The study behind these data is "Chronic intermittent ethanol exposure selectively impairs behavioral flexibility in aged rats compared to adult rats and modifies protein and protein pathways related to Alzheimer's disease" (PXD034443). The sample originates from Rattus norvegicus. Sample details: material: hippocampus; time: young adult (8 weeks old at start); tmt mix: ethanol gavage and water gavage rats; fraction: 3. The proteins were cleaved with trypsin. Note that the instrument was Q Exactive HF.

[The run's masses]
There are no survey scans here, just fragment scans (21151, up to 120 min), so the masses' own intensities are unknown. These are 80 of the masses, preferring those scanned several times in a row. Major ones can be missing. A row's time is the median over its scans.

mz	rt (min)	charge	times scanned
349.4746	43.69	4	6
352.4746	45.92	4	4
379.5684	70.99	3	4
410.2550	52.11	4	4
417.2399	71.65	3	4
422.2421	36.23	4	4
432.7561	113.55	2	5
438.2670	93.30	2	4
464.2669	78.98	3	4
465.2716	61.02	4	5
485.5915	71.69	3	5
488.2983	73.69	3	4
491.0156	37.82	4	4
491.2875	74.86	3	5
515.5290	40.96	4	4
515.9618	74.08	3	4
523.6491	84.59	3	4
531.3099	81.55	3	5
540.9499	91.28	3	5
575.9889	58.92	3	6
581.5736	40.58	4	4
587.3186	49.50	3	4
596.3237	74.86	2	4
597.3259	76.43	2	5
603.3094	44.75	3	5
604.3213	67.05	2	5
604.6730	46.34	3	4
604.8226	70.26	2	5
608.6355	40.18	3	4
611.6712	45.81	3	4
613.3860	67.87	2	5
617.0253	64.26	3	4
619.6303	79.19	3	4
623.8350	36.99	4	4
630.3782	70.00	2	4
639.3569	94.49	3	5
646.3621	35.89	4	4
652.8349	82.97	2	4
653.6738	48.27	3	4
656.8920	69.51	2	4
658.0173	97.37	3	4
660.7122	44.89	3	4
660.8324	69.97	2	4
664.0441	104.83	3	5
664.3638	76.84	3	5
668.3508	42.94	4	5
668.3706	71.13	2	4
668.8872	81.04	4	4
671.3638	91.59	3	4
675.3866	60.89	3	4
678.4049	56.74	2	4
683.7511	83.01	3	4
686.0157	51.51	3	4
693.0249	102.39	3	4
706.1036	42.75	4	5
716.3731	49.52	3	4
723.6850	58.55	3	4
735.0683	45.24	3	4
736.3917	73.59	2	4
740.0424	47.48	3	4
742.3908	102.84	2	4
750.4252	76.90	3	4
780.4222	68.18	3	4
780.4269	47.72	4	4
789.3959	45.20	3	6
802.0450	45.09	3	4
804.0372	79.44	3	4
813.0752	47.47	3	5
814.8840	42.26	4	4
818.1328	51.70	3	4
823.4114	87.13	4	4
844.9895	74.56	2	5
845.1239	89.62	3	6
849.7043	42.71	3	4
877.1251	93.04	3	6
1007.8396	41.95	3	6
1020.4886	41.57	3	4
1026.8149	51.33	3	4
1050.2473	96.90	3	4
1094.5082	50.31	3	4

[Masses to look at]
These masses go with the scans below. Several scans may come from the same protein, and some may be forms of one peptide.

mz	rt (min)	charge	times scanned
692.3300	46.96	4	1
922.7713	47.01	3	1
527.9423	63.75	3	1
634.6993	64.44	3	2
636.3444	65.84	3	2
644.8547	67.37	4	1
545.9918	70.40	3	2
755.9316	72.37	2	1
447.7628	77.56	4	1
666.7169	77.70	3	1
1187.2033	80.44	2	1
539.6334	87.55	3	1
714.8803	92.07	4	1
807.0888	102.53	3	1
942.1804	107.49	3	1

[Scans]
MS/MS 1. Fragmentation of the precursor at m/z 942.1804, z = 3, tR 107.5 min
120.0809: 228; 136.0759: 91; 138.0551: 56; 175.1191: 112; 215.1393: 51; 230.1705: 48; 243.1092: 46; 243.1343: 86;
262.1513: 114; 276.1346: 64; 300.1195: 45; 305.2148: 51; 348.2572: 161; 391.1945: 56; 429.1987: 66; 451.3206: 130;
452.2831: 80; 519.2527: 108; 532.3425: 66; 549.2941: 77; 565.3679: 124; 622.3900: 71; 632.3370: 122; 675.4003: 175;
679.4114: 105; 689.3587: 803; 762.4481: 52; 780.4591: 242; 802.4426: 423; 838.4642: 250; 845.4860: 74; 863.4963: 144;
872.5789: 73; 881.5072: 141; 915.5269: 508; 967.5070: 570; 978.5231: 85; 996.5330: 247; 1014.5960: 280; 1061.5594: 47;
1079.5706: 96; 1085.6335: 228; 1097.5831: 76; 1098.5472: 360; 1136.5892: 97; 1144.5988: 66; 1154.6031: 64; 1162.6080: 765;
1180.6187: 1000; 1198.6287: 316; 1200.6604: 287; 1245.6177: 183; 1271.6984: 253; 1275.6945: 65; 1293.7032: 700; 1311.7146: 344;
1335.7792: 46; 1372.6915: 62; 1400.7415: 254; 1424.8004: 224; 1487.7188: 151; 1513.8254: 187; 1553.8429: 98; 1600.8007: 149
Suggested sequence: (tmtpro)-FLGGTTDTTILEADAVLLGLQESR [99%]
Matched peaks: 175.1191: y1 | 262.1513: y2 | 391.1945: y3 | 519.2527: y4 | 632.3370: y5 | 689.3587: y6 | 802.4426: y7 | 915.5269: y8 | 1014.5960: y9 | 1085.6335: y10 | 1200.6604: y11 | 1271.6984: y12 | 1400.7415: y13 | 1513.8254: y14 | 452.2831: b1 | 565.3679: b2 | 622.3900: b3 | 679.4114: b4 | 780.4591: b5 | 881.5072: b6 | 996.5330: b7 | 1097.5831: b8 | 1198.6287: b9 | 1311.7146: b10 | 1424.8004: b11 | 1553.8429: b12 | 762.4481: b5-18 | 863.4963: b6-18 | 978.5231: b7-18 | 1079.5706: b8-18 | 1180.6187: b9-18 | 1293.7032: b10-18 | 215.1393: internal TI | 243.1343: internal LE | 429.1987: internal LEAD | 120.0809: immonium F | 305.2148: tag ion

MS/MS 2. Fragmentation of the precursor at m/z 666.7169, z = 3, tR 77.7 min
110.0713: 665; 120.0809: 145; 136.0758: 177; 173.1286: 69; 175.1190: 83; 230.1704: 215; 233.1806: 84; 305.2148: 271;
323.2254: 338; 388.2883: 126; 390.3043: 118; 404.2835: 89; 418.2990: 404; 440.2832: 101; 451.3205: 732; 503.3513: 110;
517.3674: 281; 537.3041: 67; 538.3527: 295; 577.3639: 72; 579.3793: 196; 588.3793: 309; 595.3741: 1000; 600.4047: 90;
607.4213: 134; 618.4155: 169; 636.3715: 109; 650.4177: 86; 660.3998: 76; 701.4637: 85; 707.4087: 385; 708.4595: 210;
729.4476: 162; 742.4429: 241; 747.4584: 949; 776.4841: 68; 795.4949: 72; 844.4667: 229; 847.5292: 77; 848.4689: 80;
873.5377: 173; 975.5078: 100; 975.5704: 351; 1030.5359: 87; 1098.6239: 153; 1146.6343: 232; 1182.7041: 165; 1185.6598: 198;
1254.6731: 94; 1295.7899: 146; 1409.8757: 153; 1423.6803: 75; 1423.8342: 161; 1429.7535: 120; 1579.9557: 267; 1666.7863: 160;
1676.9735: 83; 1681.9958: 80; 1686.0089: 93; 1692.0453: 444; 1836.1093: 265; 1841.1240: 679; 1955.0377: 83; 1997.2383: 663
Suggested sequence: (tmtpro)-LVTEVENGGSLGSK(tmtpro) [99%]
Matched peaks: 451.3205: y1 | 538.3527: y2 | 595.3741: y3 | 708.4595: y4 | 795.4949: y5 | 418.2990: b1 | 517.3674: b2 | 618.4155: b3 | 747.4584: b4 | 975.5704: b6 | 1146.6343: b8 | 577.3639: y3-18 | 600.4047: b3-18 | 729.4476: b4-18 | 390.3043: a1 | 305.2148: tag ion

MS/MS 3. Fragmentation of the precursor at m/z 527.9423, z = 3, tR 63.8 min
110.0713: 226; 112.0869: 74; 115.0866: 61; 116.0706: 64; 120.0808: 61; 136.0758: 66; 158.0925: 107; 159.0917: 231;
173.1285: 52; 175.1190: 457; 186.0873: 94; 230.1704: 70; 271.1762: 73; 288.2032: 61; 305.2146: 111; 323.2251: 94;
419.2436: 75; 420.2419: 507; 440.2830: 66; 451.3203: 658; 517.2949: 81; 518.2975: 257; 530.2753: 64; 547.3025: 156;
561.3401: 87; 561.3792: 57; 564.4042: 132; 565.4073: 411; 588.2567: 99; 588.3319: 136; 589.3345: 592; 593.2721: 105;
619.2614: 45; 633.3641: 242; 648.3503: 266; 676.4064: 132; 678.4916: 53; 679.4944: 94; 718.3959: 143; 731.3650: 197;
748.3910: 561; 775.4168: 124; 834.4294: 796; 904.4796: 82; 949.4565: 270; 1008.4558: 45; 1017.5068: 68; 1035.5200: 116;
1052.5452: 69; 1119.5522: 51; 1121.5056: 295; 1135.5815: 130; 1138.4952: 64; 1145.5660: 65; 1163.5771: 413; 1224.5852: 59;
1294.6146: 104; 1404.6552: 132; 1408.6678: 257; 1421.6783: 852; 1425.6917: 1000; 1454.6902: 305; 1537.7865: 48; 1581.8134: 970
Suggested sequence: (tmtpro)-RGDDWTQMLR [99%]
Matched peaks: 175.1190: y1 | 288.2032: y2 | 419.2436: y3 | 547.3025: y4 | 648.3503: y5 | 834.4294: y6 | 949.4565: y7 | 1121.5056: y9 | 633.3641: b3 | 748.3910: b4 | 1035.5200: b6 | 1163.5771: b7 | 1294.6146: b8 | 158.0925: y1-17 | 271.1762: y2-17 | 530.2753: y4-17 | 731.3650: b4-17 | 1017.5068: b6-18 | 1145.5660: b7-18 | 1135.5815: a7 | 1581.8134: p | 112.0869: immonium R-17 | 159.0917: immonium W | 305.2146: tag ion

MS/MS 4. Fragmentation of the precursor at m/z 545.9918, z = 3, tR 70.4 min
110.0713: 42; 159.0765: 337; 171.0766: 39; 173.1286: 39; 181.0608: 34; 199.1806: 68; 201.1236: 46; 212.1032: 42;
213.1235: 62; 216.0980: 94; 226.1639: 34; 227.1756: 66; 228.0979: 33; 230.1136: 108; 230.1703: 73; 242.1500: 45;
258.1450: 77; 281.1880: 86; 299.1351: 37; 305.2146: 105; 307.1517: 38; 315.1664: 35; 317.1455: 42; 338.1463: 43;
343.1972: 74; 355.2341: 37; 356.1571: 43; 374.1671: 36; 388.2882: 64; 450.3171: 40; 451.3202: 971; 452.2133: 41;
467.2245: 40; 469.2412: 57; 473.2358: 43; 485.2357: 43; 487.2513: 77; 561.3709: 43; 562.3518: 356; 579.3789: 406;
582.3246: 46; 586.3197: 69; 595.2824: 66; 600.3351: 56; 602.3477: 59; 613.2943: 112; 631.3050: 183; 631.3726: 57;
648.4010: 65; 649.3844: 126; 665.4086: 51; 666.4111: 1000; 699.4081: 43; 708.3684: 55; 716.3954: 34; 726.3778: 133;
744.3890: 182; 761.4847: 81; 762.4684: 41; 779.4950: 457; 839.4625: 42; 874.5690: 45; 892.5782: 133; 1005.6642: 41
Suggested sequence: SAVGSTQLLLSQK(tmtpro) [99%]
Matched peaks: 451.3202: y1 | 226.1639: y1^2+ | 579.3789: y2 | 666.4111: y3 | 779.4950: y4 | 892.5782: y5 | 1005.6642: y6 | 159.0765: b2 | 258.1450: b3 | 315.1664: b4 | 631.3050: b7 | 744.3890: b8 | 561.3709: y2-18 | 562.3518: y2-17 | 648.4010: y3-18 | 649.3844: y3-17 | 761.4847: y4-18 | 762.4684: y4-17 | 874.5690: y5-18 | 485.2357: b6-18 | 613.2943: b7-18 | 726.3778: b8-18 | 839.4625: b9-18 | 716.3954: a8 | 173.1286: internal LS-28 | 199.1806: internal LL-28 | 201.1236: internal LS | 212.1032: internal TQ-18 | 216.0980: internal SQ | 227.1756: internal LL | 230.1136: internal TQ | 242.1500: internal QL | 299.1351: internal STQ-18 | 317.1455: internal STQ | 343.1972: internal TQL | 355.2341: internal QLL | 374.1671: internal GSTQ | 305.2146: tag ion

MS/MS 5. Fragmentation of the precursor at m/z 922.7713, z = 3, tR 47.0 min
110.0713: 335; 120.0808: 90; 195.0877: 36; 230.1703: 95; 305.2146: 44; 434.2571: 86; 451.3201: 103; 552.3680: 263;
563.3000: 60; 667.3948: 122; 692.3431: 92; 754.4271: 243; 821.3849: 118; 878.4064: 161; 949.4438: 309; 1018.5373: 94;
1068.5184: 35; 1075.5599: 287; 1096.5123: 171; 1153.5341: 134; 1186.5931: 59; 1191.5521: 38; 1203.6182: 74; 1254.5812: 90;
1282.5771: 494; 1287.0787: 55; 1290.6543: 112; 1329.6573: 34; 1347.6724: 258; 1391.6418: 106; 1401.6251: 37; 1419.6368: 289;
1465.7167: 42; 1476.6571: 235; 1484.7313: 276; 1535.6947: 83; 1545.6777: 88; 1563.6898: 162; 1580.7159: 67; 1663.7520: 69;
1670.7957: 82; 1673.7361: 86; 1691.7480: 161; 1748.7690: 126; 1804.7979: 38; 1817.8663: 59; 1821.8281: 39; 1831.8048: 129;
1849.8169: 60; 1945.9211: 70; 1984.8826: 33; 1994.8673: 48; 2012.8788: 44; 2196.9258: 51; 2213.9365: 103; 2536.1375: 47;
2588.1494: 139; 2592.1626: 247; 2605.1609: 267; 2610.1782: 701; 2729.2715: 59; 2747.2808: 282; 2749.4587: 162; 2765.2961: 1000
Suggested sequence: (tmtpro)-EEEEGAFGEHGSQGTYSDTK(tmtpro) [99%]
Matched peaks: 451.3201: y1 | 552.3680: y2 | 667.3948: y3 | 754.4271: y4 | 1018.5373: y6 | 1075.5599: y7 | 1203.6182: y8 | 1290.6543: y9 | 1347.6724: y10 | 1484.7313: y11 | 1670.7957: y13 | 1817.8663: y14 | 1945.9211: y16 | 434.2571: b1 | 563.3000: b2 | 692.3431: b3 | 821.3849: b4 | 878.4064: b5 | 949.4438: b6 | 1096.5123: b7 | 1153.5341: b8 | 1282.5771: b9 | 1419.6368: b10 | 1476.6571: b11 | 1563.6898: b12 | 1691.7480: b13 | 1748.7690: b14 | 1849.8169: b15 | 2012.8788: b16 | 1186.5931: y8-17 | 1329.6573: y10-18 | 1401.6251: b10-18 | 1545.6777: b12-18 | 1673.7361: b13-18 | 1831.8048: b15-18 | 1994.8673: b16-18 | 2196.9258: b18-18 | 1068.5184: a7 | 1254.5812: a9 | 1391.6418: a10 | 1535.6947: a12 | 1663.7520: a13 | 1821.8281: a15 | 1984.8826: a16 | 195.0877: internal HG | 110.0713: immonium H | 120.0808: immonium F | 305.2146: tag ion

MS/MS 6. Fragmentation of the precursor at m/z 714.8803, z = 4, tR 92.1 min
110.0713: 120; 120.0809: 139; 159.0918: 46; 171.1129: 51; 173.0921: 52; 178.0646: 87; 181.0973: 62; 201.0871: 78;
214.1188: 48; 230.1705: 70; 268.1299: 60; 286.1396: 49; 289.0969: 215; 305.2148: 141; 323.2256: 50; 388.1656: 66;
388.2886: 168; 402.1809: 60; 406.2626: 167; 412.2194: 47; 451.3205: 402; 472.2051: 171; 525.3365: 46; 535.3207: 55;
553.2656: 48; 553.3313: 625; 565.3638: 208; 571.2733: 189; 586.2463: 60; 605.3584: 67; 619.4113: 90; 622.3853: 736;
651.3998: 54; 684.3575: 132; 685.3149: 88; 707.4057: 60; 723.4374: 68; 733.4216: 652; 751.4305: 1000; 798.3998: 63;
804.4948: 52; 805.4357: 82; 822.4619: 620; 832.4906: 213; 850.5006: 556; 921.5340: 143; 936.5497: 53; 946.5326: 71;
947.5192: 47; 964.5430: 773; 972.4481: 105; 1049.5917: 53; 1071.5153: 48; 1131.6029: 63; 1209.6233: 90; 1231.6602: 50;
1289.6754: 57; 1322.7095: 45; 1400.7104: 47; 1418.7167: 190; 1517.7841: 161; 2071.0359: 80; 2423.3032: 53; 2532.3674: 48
Suggested sequence: (tmtpro)-TFPTVNPSTGEVIC(cam)QVAEGNK(tmtpro) [99%]
Matched peaks: 451.3205: y1 | 565.3638: y2 | 622.3853: y3 | 822.4619: y5 | 921.5340: y6 | 1049.5917: y7 | 1209.6233: y8 | 1322.7095: y9 | 406.2626: b1 | 553.3313: b2 | 751.4305: b4 | 850.5006: b5 | 964.5430: b6 | 605.3584: y3-17 | 805.4357: y5-17 | 535.3207: b2-18 | 733.4216: b4-18 | 832.4906: b5-18 | 946.5326: b6-18 | 947.5192: b6-17 | 1131.6029: b8-17 | 1231.6602: b9-18 | 1289.6754: b10-17 | 1418.7167: b11-17 | 1517.7841: b12-17 | 525.3365: a2 | 723.4374: a4 | 936.5497: a6 | 171.1129: internal VA | 173.0921: internal AE-28 | 201.0871: internal AE | 214.1188: internal VN | 268.1299: internal PST-18 | 286.1396: internal PST | 289.0969: internal C(cam)Q | 388.1656: internal C(cam)QV | 402.1809: internal IC(cam)Q | 412.2194: internal PTVN | 472.2051: internal PSTGE | 571.2733: internal PSTGEV | 120.0809: immonium F | 305.2148: tag ion

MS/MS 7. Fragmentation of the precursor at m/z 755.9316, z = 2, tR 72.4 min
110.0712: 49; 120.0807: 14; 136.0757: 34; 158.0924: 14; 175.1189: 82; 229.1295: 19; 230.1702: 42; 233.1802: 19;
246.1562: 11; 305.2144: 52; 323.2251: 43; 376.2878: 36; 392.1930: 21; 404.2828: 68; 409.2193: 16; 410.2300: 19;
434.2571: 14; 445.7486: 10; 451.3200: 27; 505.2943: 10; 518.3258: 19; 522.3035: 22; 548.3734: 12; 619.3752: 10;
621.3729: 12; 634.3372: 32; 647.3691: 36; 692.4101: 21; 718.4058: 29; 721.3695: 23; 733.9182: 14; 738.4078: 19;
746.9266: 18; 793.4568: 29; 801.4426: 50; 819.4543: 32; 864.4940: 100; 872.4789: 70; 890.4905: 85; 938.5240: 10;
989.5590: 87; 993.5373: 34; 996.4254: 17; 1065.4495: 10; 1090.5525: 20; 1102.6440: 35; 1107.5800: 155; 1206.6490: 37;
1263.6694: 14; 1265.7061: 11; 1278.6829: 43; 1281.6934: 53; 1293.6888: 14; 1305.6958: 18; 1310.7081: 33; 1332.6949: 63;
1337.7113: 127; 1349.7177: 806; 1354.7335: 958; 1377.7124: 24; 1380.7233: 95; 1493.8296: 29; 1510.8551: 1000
Suggested sequence: (tmtpro)-VNEATAVLYAR [99%]
Matched peaks: 175.1189: y1 | 246.1562: y2 | 409.2193: y3 | 522.3035: y4 | 621.3729: y5 | 692.4101: y6 | 793.4568: y7 | 864.4940: y8 | 993.5373: y9 | 1107.5800: y10 | 404.2828: b1 | 518.3258: b2 | 647.3691: b3 | 718.4058: b4 | 819.4543: b5 | 890.4905: b6 | 989.5590: b7 | 1102.6440: b8 | 1265.7061: b9 | 158.0924: y1-17 | 229.1295: y2-17 | 392.1930: y3-17 | 1090.5525: y10-17 | 801.4426: b5-18 | 872.4789: b6-18 | 376.2878: a1 | 619.3752: a3 | 746.9266: p-18^2+ | 1510.8551: p | 136.0757: immonium Y | 305.2144: tag ion

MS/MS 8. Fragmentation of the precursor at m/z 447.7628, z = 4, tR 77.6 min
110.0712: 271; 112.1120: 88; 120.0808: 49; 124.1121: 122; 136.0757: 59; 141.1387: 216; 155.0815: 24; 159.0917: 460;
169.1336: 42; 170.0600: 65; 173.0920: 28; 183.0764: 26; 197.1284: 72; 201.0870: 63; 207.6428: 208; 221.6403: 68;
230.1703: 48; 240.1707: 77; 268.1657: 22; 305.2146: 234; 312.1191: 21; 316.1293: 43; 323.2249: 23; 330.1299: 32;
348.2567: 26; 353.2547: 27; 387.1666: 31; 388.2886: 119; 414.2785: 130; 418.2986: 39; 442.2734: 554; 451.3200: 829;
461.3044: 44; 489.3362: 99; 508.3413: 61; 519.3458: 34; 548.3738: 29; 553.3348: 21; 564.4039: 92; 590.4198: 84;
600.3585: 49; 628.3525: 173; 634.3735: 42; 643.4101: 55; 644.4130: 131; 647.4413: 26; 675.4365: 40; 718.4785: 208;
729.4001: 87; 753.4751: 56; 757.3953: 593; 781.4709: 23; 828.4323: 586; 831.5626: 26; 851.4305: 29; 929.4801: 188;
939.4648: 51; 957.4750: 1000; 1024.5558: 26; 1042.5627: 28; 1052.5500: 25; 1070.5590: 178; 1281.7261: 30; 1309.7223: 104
Suggested sequence: (tmtpro)-HWEAELAT(-h2o)LK(tmtpro) [90%]
Matched peaks: 451.3200: y1 | 564.4039: y2 | 647.4413: y3 | 718.4785: y4 | 831.5626: y5 | 442.2734: b1 | 221.6403: b1^2+ | 628.3525: b2 | 757.3953: b3 | 828.4323: b4 | 957.4750: b5 | 1070.5590: b6 | 939.4648: b5-18 | 1052.5500: b6-18 | 414.2785: a1 | 600.3585: a2 | 729.4001: a3 | 929.4801: a5 | 1042.5627: a6 | 155.0815: internal AT(-h2o) | 169.1336: internal T(-h2o)L-28 | 173.0920: internal EA-28 | 183.0764: internal EA-18 | 197.1284: internal T(-h2o)L | 201.0870: internal EA | 268.1657: internal LAT(-h2o) | 312.1191: internal EAE-18 | 316.1293: internal WE | 330.1299: internal EAE | 387.1666: internal WEA | 110.0712: immonium H | 159.0917: immonium W | 305.2146: tag ion

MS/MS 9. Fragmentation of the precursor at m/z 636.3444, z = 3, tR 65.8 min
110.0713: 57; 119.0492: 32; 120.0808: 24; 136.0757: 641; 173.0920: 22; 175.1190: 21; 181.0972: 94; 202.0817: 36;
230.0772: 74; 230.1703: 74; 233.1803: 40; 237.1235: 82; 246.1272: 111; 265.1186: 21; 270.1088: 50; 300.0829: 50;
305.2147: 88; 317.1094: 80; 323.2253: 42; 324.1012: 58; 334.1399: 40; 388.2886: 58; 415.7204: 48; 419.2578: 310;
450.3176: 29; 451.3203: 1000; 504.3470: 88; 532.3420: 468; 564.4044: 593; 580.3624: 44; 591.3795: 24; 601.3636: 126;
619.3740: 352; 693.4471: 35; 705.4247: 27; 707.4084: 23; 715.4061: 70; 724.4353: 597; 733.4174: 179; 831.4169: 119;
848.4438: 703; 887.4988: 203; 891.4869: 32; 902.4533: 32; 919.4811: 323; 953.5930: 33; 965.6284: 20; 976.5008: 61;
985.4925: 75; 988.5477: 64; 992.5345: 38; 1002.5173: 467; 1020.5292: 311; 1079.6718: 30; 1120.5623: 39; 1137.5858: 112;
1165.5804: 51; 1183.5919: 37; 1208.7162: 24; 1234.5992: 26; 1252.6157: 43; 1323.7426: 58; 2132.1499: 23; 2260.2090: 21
Suggested sequence: (tmtpro)-NISNDATYC(cam)IK(tmtpro) [99%]
Matched peaks: 451.3203: y1 | 564.4044: y2 | 724.4353: y3 | 887.4988: y4 | 988.5477: y5 | 419.2578: b1 | 532.3420: b2 | 619.3740: b3 | 733.4174: b4 | 848.4438: b5 | 919.4811: b6 | 1020.5292: b7 | 1183.5919: b8 | 707.4084: y3-17 | 601.3636: b3-18 | 715.4061: b4-18 | 831.4169: b5-17 | 902.4533: b6-17 | 1002.5173: b7-18 | 1165.5804: b8-18 | 504.3470: a2 | 591.3795: a3 | 705.4247: a4 | 891.4869: a6 | 992.5345: a7 | 173.0920: internal AT | 202.0817: internal SN | 230.0772: internal ND | 237.1235: internal TY-28 | 265.1186: internal TY | 317.1094: internal SND | 324.1012: internal YC(cam) | 136.0757: immonium Y | 305.2147: tag ion

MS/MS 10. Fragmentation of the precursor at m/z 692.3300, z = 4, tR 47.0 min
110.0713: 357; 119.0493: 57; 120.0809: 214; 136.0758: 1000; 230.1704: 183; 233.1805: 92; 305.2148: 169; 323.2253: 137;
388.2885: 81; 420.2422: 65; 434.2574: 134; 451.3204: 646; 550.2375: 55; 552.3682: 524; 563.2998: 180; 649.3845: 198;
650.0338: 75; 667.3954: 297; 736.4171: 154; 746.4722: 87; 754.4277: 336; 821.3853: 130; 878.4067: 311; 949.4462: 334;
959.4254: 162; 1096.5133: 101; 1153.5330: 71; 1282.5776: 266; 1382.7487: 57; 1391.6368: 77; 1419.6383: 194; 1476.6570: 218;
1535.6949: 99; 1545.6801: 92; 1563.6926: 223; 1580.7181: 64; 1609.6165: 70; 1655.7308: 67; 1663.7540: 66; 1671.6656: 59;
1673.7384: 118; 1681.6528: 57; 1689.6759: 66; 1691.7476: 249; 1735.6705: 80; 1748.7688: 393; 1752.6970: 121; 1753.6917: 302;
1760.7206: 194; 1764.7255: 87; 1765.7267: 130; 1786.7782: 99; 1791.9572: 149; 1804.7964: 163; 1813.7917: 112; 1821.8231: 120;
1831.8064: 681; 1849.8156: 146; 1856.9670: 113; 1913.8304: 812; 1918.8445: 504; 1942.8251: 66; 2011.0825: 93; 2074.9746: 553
Same neutral mass as scan 5, at another charge and at about the same time. Shared peaks include scan 5's b12, b13, b14, b15, y1, y2, y3 and y4.
Suggested sequence: (tmtpro)-EEEEGAFGEHGSQGTYSDTK(tmtpro) [99%]
Matched peaks: 451.3204: y1 | 552.3682: y2 | 667.3954: y3 | 754.4277: y4 | 2074.9746: y17 | 434.2574: b1 | 563.2998: b2 | 821.3853: b4 | 878.4067: b5 | 949.4462: b6 | 1096.5133: b7 | 1153.5330: b8 | 1282.5776: b9 | 1419.6383: b10 | 1476.6570: b11 | 1563.6926: b12 | 1691.7476: b13 | 1748.7688: b14 | 1849.8156: b15 | 649.3845: y3-18 | 736.4171: y4-18 | 1545.6801: b12-18 | 1673.7384: b13-18 | 1831.8064: b15-18 | 1391.6368: a10 | 1535.6949: a12 | 1663.7540: a13 | 1821.8231: a15 | 110.0713: immonium H | 120.0809: immonium F | 136.0758: immonium Y | 305.2148: tag ion

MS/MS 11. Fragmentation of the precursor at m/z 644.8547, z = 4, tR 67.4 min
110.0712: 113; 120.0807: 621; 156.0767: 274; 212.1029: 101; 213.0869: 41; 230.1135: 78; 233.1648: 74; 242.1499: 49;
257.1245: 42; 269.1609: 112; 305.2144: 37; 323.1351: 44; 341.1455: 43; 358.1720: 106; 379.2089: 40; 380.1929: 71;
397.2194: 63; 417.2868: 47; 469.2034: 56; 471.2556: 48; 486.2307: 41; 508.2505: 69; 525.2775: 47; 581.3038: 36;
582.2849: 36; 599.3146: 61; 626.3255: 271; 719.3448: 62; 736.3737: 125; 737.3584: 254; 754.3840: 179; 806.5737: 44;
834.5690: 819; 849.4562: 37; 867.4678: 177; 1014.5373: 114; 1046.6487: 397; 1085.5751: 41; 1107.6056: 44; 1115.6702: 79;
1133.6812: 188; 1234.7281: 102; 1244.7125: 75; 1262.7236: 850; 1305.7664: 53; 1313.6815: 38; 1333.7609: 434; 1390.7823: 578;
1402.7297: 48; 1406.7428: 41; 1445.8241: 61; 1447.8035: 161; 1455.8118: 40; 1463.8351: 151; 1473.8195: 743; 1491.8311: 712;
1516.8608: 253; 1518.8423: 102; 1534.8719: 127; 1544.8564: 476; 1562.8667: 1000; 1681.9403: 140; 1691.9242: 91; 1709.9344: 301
Suggested sequence: (tmtpro)-PK(tmtpro)PDSEAGTAFIQTQQLH [99%]
Matched peaks: 156.0767: y1 | 269.1609: y2 | 397.2194: y3 | 525.2775: y4 | 626.3255: y5 | 754.3840: y6 | 867.4678: y7 | 1014.5373: y8 | 1085.5751: y9 | 834.5690: b2 | 1046.6487: b4 | 1133.6812: b5 | 1262.7236: b6 | 1333.7609: b7 | 1390.7823: b8 | 1491.8311: b9 | 1562.8667: b10 | 1709.9344: b11 | 379.2089: y3-18 | 380.1929: y3-17 | 508.2505: y4-17 | 736.3737: y6-18 | 737.3584: y6-17 | 849.4562: y7-18 | 1115.6702: b5-18 | 1244.7125: b6-18 | 1473.8195: b9-18 | 1544.8564: b10-18 | 1691.9242: b11-18 | 806.5737: a2 | 1234.7281: a6 | 1305.7664: a7 | 1463.8351: a9 | 1534.8719: a10 | 1681.9403: a11 | 212.1029: internal QT-18 | 213.0869: internal PD | 230.1135: internal QT | 242.1499: internal IQ | 257.1245: internal QQ | 358.1720: internal QTQ | 471.2556: internal IQTQ | 486.2307: internal QTQQ | 110.0712: immonium H | 120.0807: immonium F | 305.2144: tag ion

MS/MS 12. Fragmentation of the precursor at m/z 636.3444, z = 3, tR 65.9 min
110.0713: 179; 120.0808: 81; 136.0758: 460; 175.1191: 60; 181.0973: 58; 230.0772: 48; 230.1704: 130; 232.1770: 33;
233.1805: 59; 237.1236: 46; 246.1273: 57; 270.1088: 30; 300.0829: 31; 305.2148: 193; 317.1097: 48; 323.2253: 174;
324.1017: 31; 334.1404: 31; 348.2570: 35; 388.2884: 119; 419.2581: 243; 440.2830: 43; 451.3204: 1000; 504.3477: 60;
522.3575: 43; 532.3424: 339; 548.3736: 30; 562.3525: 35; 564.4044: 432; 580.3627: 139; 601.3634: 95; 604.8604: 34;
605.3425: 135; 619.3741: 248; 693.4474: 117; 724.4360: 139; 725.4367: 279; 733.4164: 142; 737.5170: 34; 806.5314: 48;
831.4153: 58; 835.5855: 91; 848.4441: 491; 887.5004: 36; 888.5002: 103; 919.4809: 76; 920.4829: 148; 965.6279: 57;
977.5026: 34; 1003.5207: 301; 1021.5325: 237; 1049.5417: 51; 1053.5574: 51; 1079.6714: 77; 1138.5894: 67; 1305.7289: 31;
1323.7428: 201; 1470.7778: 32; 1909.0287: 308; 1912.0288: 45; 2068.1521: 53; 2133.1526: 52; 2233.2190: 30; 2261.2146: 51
Same precursor as scan 9 and at about the same time. Recurring here: scan 9's b3, b4, b5, b6, y1, y2, y3 and y4.
Suggested sequence: (tmtpro)-NISNDATYC(cam)IK(tmtpro) [99%]
Matched peaks: 451.3204: y1 | 564.4044: y2 | 724.4360: y3 | 887.5004: y4 | 419.2581: b1 | 532.3424: b2 | 619.3741: b3 | 733.4164: b4 | 848.4441: b5 | 919.4809: b6 | 601.3634: b3-18 | 831.4153: b5-17 | 504.3477: a2 | 230.0772: internal ND | 317.1097: internal SND | 324.1017: internal YC(cam) | 136.0758: immonium Y | 305.2148: tag ion

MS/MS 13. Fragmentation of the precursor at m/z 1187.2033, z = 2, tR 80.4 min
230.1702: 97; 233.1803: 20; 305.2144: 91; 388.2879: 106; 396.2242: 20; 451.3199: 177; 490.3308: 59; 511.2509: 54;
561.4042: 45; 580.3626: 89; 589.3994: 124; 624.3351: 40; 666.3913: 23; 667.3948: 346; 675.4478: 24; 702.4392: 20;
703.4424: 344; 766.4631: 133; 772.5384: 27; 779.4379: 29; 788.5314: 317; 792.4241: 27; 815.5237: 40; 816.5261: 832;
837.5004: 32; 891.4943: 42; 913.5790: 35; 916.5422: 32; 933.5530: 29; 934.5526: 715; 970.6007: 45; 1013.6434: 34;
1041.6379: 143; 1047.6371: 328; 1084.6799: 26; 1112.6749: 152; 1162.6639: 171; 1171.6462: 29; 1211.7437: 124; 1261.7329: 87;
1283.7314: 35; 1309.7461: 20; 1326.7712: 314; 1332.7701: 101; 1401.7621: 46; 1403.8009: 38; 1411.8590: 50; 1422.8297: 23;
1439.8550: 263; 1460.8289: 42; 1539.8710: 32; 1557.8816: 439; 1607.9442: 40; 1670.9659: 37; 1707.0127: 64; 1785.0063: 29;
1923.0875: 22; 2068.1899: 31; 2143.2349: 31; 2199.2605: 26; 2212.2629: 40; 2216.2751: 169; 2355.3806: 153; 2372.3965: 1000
Suggested sequence: K(tmtpro)GVNLPGAAVDLPAVSEK(tmtpro) [99%]
Matched peaks: 451.3199: y1 | 580.3626: y2 | 667.3948: y3 | 766.4631: y4 | 837.5004: y5 | 934.5526: y6 | 1047.6371: y7 | 1162.6639: y8 | 1261.7329: y9 | 1332.7701: y10 | 1403.8009: y11 | 1460.8289: y12 | 1557.8816: y13 | 779.4379: y13^2+ | 1670.9659: y14 | 1785.0063: y15 | 490.3308: b2 | 589.3994: b3 | 703.4424: b4 | 816.5261: b5 | 913.5790: b6 | 970.6007: b7 | 1041.6379: b8 | 1112.6749: b9 | 1211.7437: b10 | 1326.7712: b11 | 1439.8550: b12 | 1607.9442: b14 | 1707.0127: b15 | 1923.0875: b17 | 916.5422: y6-18 | 1539.8710: y13-18 | 1309.7461: b11-17 | 1422.8297: b12-17 | 561.4042: a3 | 675.4478: a4 | 788.5314: a5 | 1013.6434: a8 | 1084.6799: a9 | 1411.8590: a12 | 396.2242: internal PGAAV | 511.2509: internal PGAAVD | 305.2144: tag ion

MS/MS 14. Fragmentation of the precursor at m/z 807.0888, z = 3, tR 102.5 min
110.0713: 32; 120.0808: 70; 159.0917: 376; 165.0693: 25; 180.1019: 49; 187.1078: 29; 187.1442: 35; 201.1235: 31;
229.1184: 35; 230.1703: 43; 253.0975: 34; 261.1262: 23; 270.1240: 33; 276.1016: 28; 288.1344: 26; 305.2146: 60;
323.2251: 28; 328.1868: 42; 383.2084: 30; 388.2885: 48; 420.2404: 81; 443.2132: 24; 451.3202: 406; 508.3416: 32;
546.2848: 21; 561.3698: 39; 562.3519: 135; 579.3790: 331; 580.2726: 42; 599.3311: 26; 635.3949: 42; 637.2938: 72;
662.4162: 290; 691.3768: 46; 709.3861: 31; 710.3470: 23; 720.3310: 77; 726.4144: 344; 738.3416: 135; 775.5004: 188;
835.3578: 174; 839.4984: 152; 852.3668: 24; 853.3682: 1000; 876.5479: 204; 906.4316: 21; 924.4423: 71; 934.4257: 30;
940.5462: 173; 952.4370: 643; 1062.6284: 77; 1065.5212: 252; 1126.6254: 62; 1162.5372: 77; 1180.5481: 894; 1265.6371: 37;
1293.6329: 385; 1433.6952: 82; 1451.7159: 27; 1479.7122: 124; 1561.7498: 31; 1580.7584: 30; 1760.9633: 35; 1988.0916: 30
Suggested sequence: (tmtpro)-DC(cam)GTDVLDLWTLM(ox)QK(tmtpro) [99%]
Matched peaks: 451.3202: y1 | 579.3790: y2 | 726.4144: y3 | 839.4984: y4 | 940.5462: y5 | 1126.6254: y6 | 420.2404: b1 | 580.2726: b2 | 637.2938: b3 | 738.3416: b4 | 853.3682: b5 | 952.4370: b6 | 1065.5212: b7 | 1180.5481: b8 | 1293.6329: b9 | 1479.7122: b10 | 1580.7584: b11 | 561.3698: y2-18 | 562.3519: y2-17 | 662.4162: y3-64 | 709.3861: y3-17 | 775.5004: y4-64 | 876.5479: y5-64 | 1062.6284: y6-64 | 720.3310: b4-18 | 835.3578: b5-18 | 934.4257: b6-18 | 1162.5372: b8-18 | 710.3470: a4 | 924.4423: a6 | 1265.6371: a9 | 1451.7159: a10 | 201.1235: internal LD-28 | 229.1184: internal LD | 261.1262: internal LM(ox) | 270.1240: internal WT-18 | 276.1016: internal M(ox)Q | 288.1344: internal WT | 328.1868: internal DVL | 443.2132: internal DVLD | 159.0917: immonium W | 305.2146: tag ion

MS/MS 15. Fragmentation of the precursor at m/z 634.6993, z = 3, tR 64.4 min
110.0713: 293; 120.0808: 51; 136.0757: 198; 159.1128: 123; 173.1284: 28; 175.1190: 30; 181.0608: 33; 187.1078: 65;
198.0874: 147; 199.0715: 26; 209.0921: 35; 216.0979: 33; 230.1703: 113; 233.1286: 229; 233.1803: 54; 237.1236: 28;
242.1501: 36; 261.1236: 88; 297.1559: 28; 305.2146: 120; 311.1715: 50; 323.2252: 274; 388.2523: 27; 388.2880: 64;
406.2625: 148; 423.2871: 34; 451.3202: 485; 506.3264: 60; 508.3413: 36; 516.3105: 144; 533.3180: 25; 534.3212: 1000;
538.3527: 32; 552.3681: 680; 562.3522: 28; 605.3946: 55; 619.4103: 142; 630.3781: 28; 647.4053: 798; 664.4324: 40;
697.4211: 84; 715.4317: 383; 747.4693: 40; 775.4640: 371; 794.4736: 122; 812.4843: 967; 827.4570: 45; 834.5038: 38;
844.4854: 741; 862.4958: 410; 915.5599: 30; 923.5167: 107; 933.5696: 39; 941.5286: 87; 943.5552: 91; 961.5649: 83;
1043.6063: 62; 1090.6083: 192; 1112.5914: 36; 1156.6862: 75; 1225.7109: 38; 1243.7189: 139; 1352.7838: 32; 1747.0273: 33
Suggested sequence: (tmtpro)-TQIQSVEPYTK(tmtpro) [99%]
Matched peaks: 451.3202: y1 | 552.3681: y2 | 715.4317: y3 | 812.4843: y4 | 941.5286: y5 | 406.2625: b1 | 534.3212: b2 | 647.4053: b3 | 775.4640: b4 | 862.4958: b5 | 961.5649: b6 | 1090.6083: b7 | 697.4211: y3-18 | 794.4736: y4-18 | 923.5167: y5-18 | 516.3105: b2-18 | 630.3781: b3-17 | 844.4854: b5-18 | 943.5552: b6-18 | 506.3264: a2 | 619.4103: a3 | 747.4693: a4 | 834.5038: a5 | 933.5696: a6 | 159.1128: internal SV-28 | 187.1078: internal SV | 198.0874: internal QS-18 | 216.0979: internal QS | 233.1286: internal PY-28 | 242.1501: internal QI | 261.1236: internal PY | 136.0757: immonium Y | 305.2146: tag ion

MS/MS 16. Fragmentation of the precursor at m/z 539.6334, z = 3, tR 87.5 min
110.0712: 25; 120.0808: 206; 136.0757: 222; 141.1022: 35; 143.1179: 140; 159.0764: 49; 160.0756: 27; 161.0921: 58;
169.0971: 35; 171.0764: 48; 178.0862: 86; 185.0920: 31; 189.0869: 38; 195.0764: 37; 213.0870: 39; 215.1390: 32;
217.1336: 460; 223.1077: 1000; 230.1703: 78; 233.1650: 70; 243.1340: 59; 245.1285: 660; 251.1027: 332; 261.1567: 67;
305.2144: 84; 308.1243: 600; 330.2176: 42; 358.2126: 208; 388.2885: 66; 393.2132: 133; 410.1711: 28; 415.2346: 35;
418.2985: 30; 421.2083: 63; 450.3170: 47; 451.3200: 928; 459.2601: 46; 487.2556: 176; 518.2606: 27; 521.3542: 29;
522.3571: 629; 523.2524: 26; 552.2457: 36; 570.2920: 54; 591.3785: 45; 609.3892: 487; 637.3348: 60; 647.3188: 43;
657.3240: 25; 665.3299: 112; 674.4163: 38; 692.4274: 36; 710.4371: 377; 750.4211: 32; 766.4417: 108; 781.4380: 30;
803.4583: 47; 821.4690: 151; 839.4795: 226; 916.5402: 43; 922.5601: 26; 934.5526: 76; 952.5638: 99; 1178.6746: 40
Suggested sequence: SYGIPFIETSAK(tmtpro) [99%]
Matched peaks: 451.3200: y1 | 522.3571: y2 | 609.3892: y3 | 710.4371: y4 | 839.4795: y5 | 952.5638: y6 | 251.1027: b2 | 308.1243: b3 | 421.2083: b4 | 518.2606: b5 | 665.3299: b6 | 591.3785: y3-18 | 692.4274: y4-18 | 821.4690: y5-18 | 934.5526: y6-18 | 1178.6746: y8-18 | 647.3188: b6-18 | 223.1077: a2 | 393.2132: a4 | 637.3348: a6 | 159.0764: internal SA | 161.0921: internal TS-28 | 171.0764: internal TS-18 | 189.0869: internal TS | 215.1390: internal IE-28 | 217.1336: internal PF-28 | 243.1340: internal IE | 245.1285: internal PF | 358.2126: internal IPF | 415.2346: internal GIPF | 487.2556: internal PFIE | 120.0808: immonium F | 136.0757: immonium Y | 305.2144: tag ion

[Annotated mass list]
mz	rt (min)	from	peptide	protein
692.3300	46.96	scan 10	(tmtpro)-EEEEGAFGEHGSQGTYSDTK(tmtpro)	Map2
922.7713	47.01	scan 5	(tmtpro)-EEEEGAFGEHGSQGTYSDTK(tmtpro)	Map2
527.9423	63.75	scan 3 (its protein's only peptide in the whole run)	(tmtpro)-RGDDWTQMLR	Thnsl2 (rests on one peptide)
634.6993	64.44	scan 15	(tmtpro)-TQIQSVEPYTK(tmtpro)	Stat3
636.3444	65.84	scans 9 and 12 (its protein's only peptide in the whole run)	(tmtpro)-NISNDATYC(cam)IK(tmtpro)	Lactb2 (rests on one peptide)
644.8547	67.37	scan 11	(tmtpro)-PK(tmtpro)PDSEAGTAFIQTQQLH	Pkm
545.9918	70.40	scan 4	SAVGSTQLLLSQK(tmtpro)	Dlgap3
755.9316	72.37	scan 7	(tmtpro)-VNEATAVLYAR	Zzef1
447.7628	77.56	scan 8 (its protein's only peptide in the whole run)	(tmtpro)-HWEAELAT(-h2o)LK(tmtpro)	Homer1 (rests on one peptide)
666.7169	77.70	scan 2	(tmtpro)-LVTEVENGGSLGSK(tmtpro)	Pkm
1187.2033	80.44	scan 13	K(tmtpro)GVNLPGAAVDLPAVSEK(tmtpro)	Pkm
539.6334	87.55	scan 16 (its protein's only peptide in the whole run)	SYGIPFIETSAK(tmtpro)	Nras (or a close relative) (rests on one peptide)
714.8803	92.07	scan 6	(tmtpro)-TFPTVNPSTGEVIC(cam)QVAEGNK(tmtpro)	Aldh2
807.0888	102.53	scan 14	(tmtpro)-DC(cam)GTDVLDLWTLM(ox)QK(tmtpro)	Iah1
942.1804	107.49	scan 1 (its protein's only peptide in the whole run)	(tmtpro)-FLGGTTDTTILEADAVLLGLQESR	RCG41402, isoform CRA_b (A6IH68) (rests on one peptide)

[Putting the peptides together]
- Scans 2, 11 and 13: 3 peptides of Pyruvate kinase PKM (Pkm, P11980). These scans cover residues 2-19 and 193-224 of its 531 residues.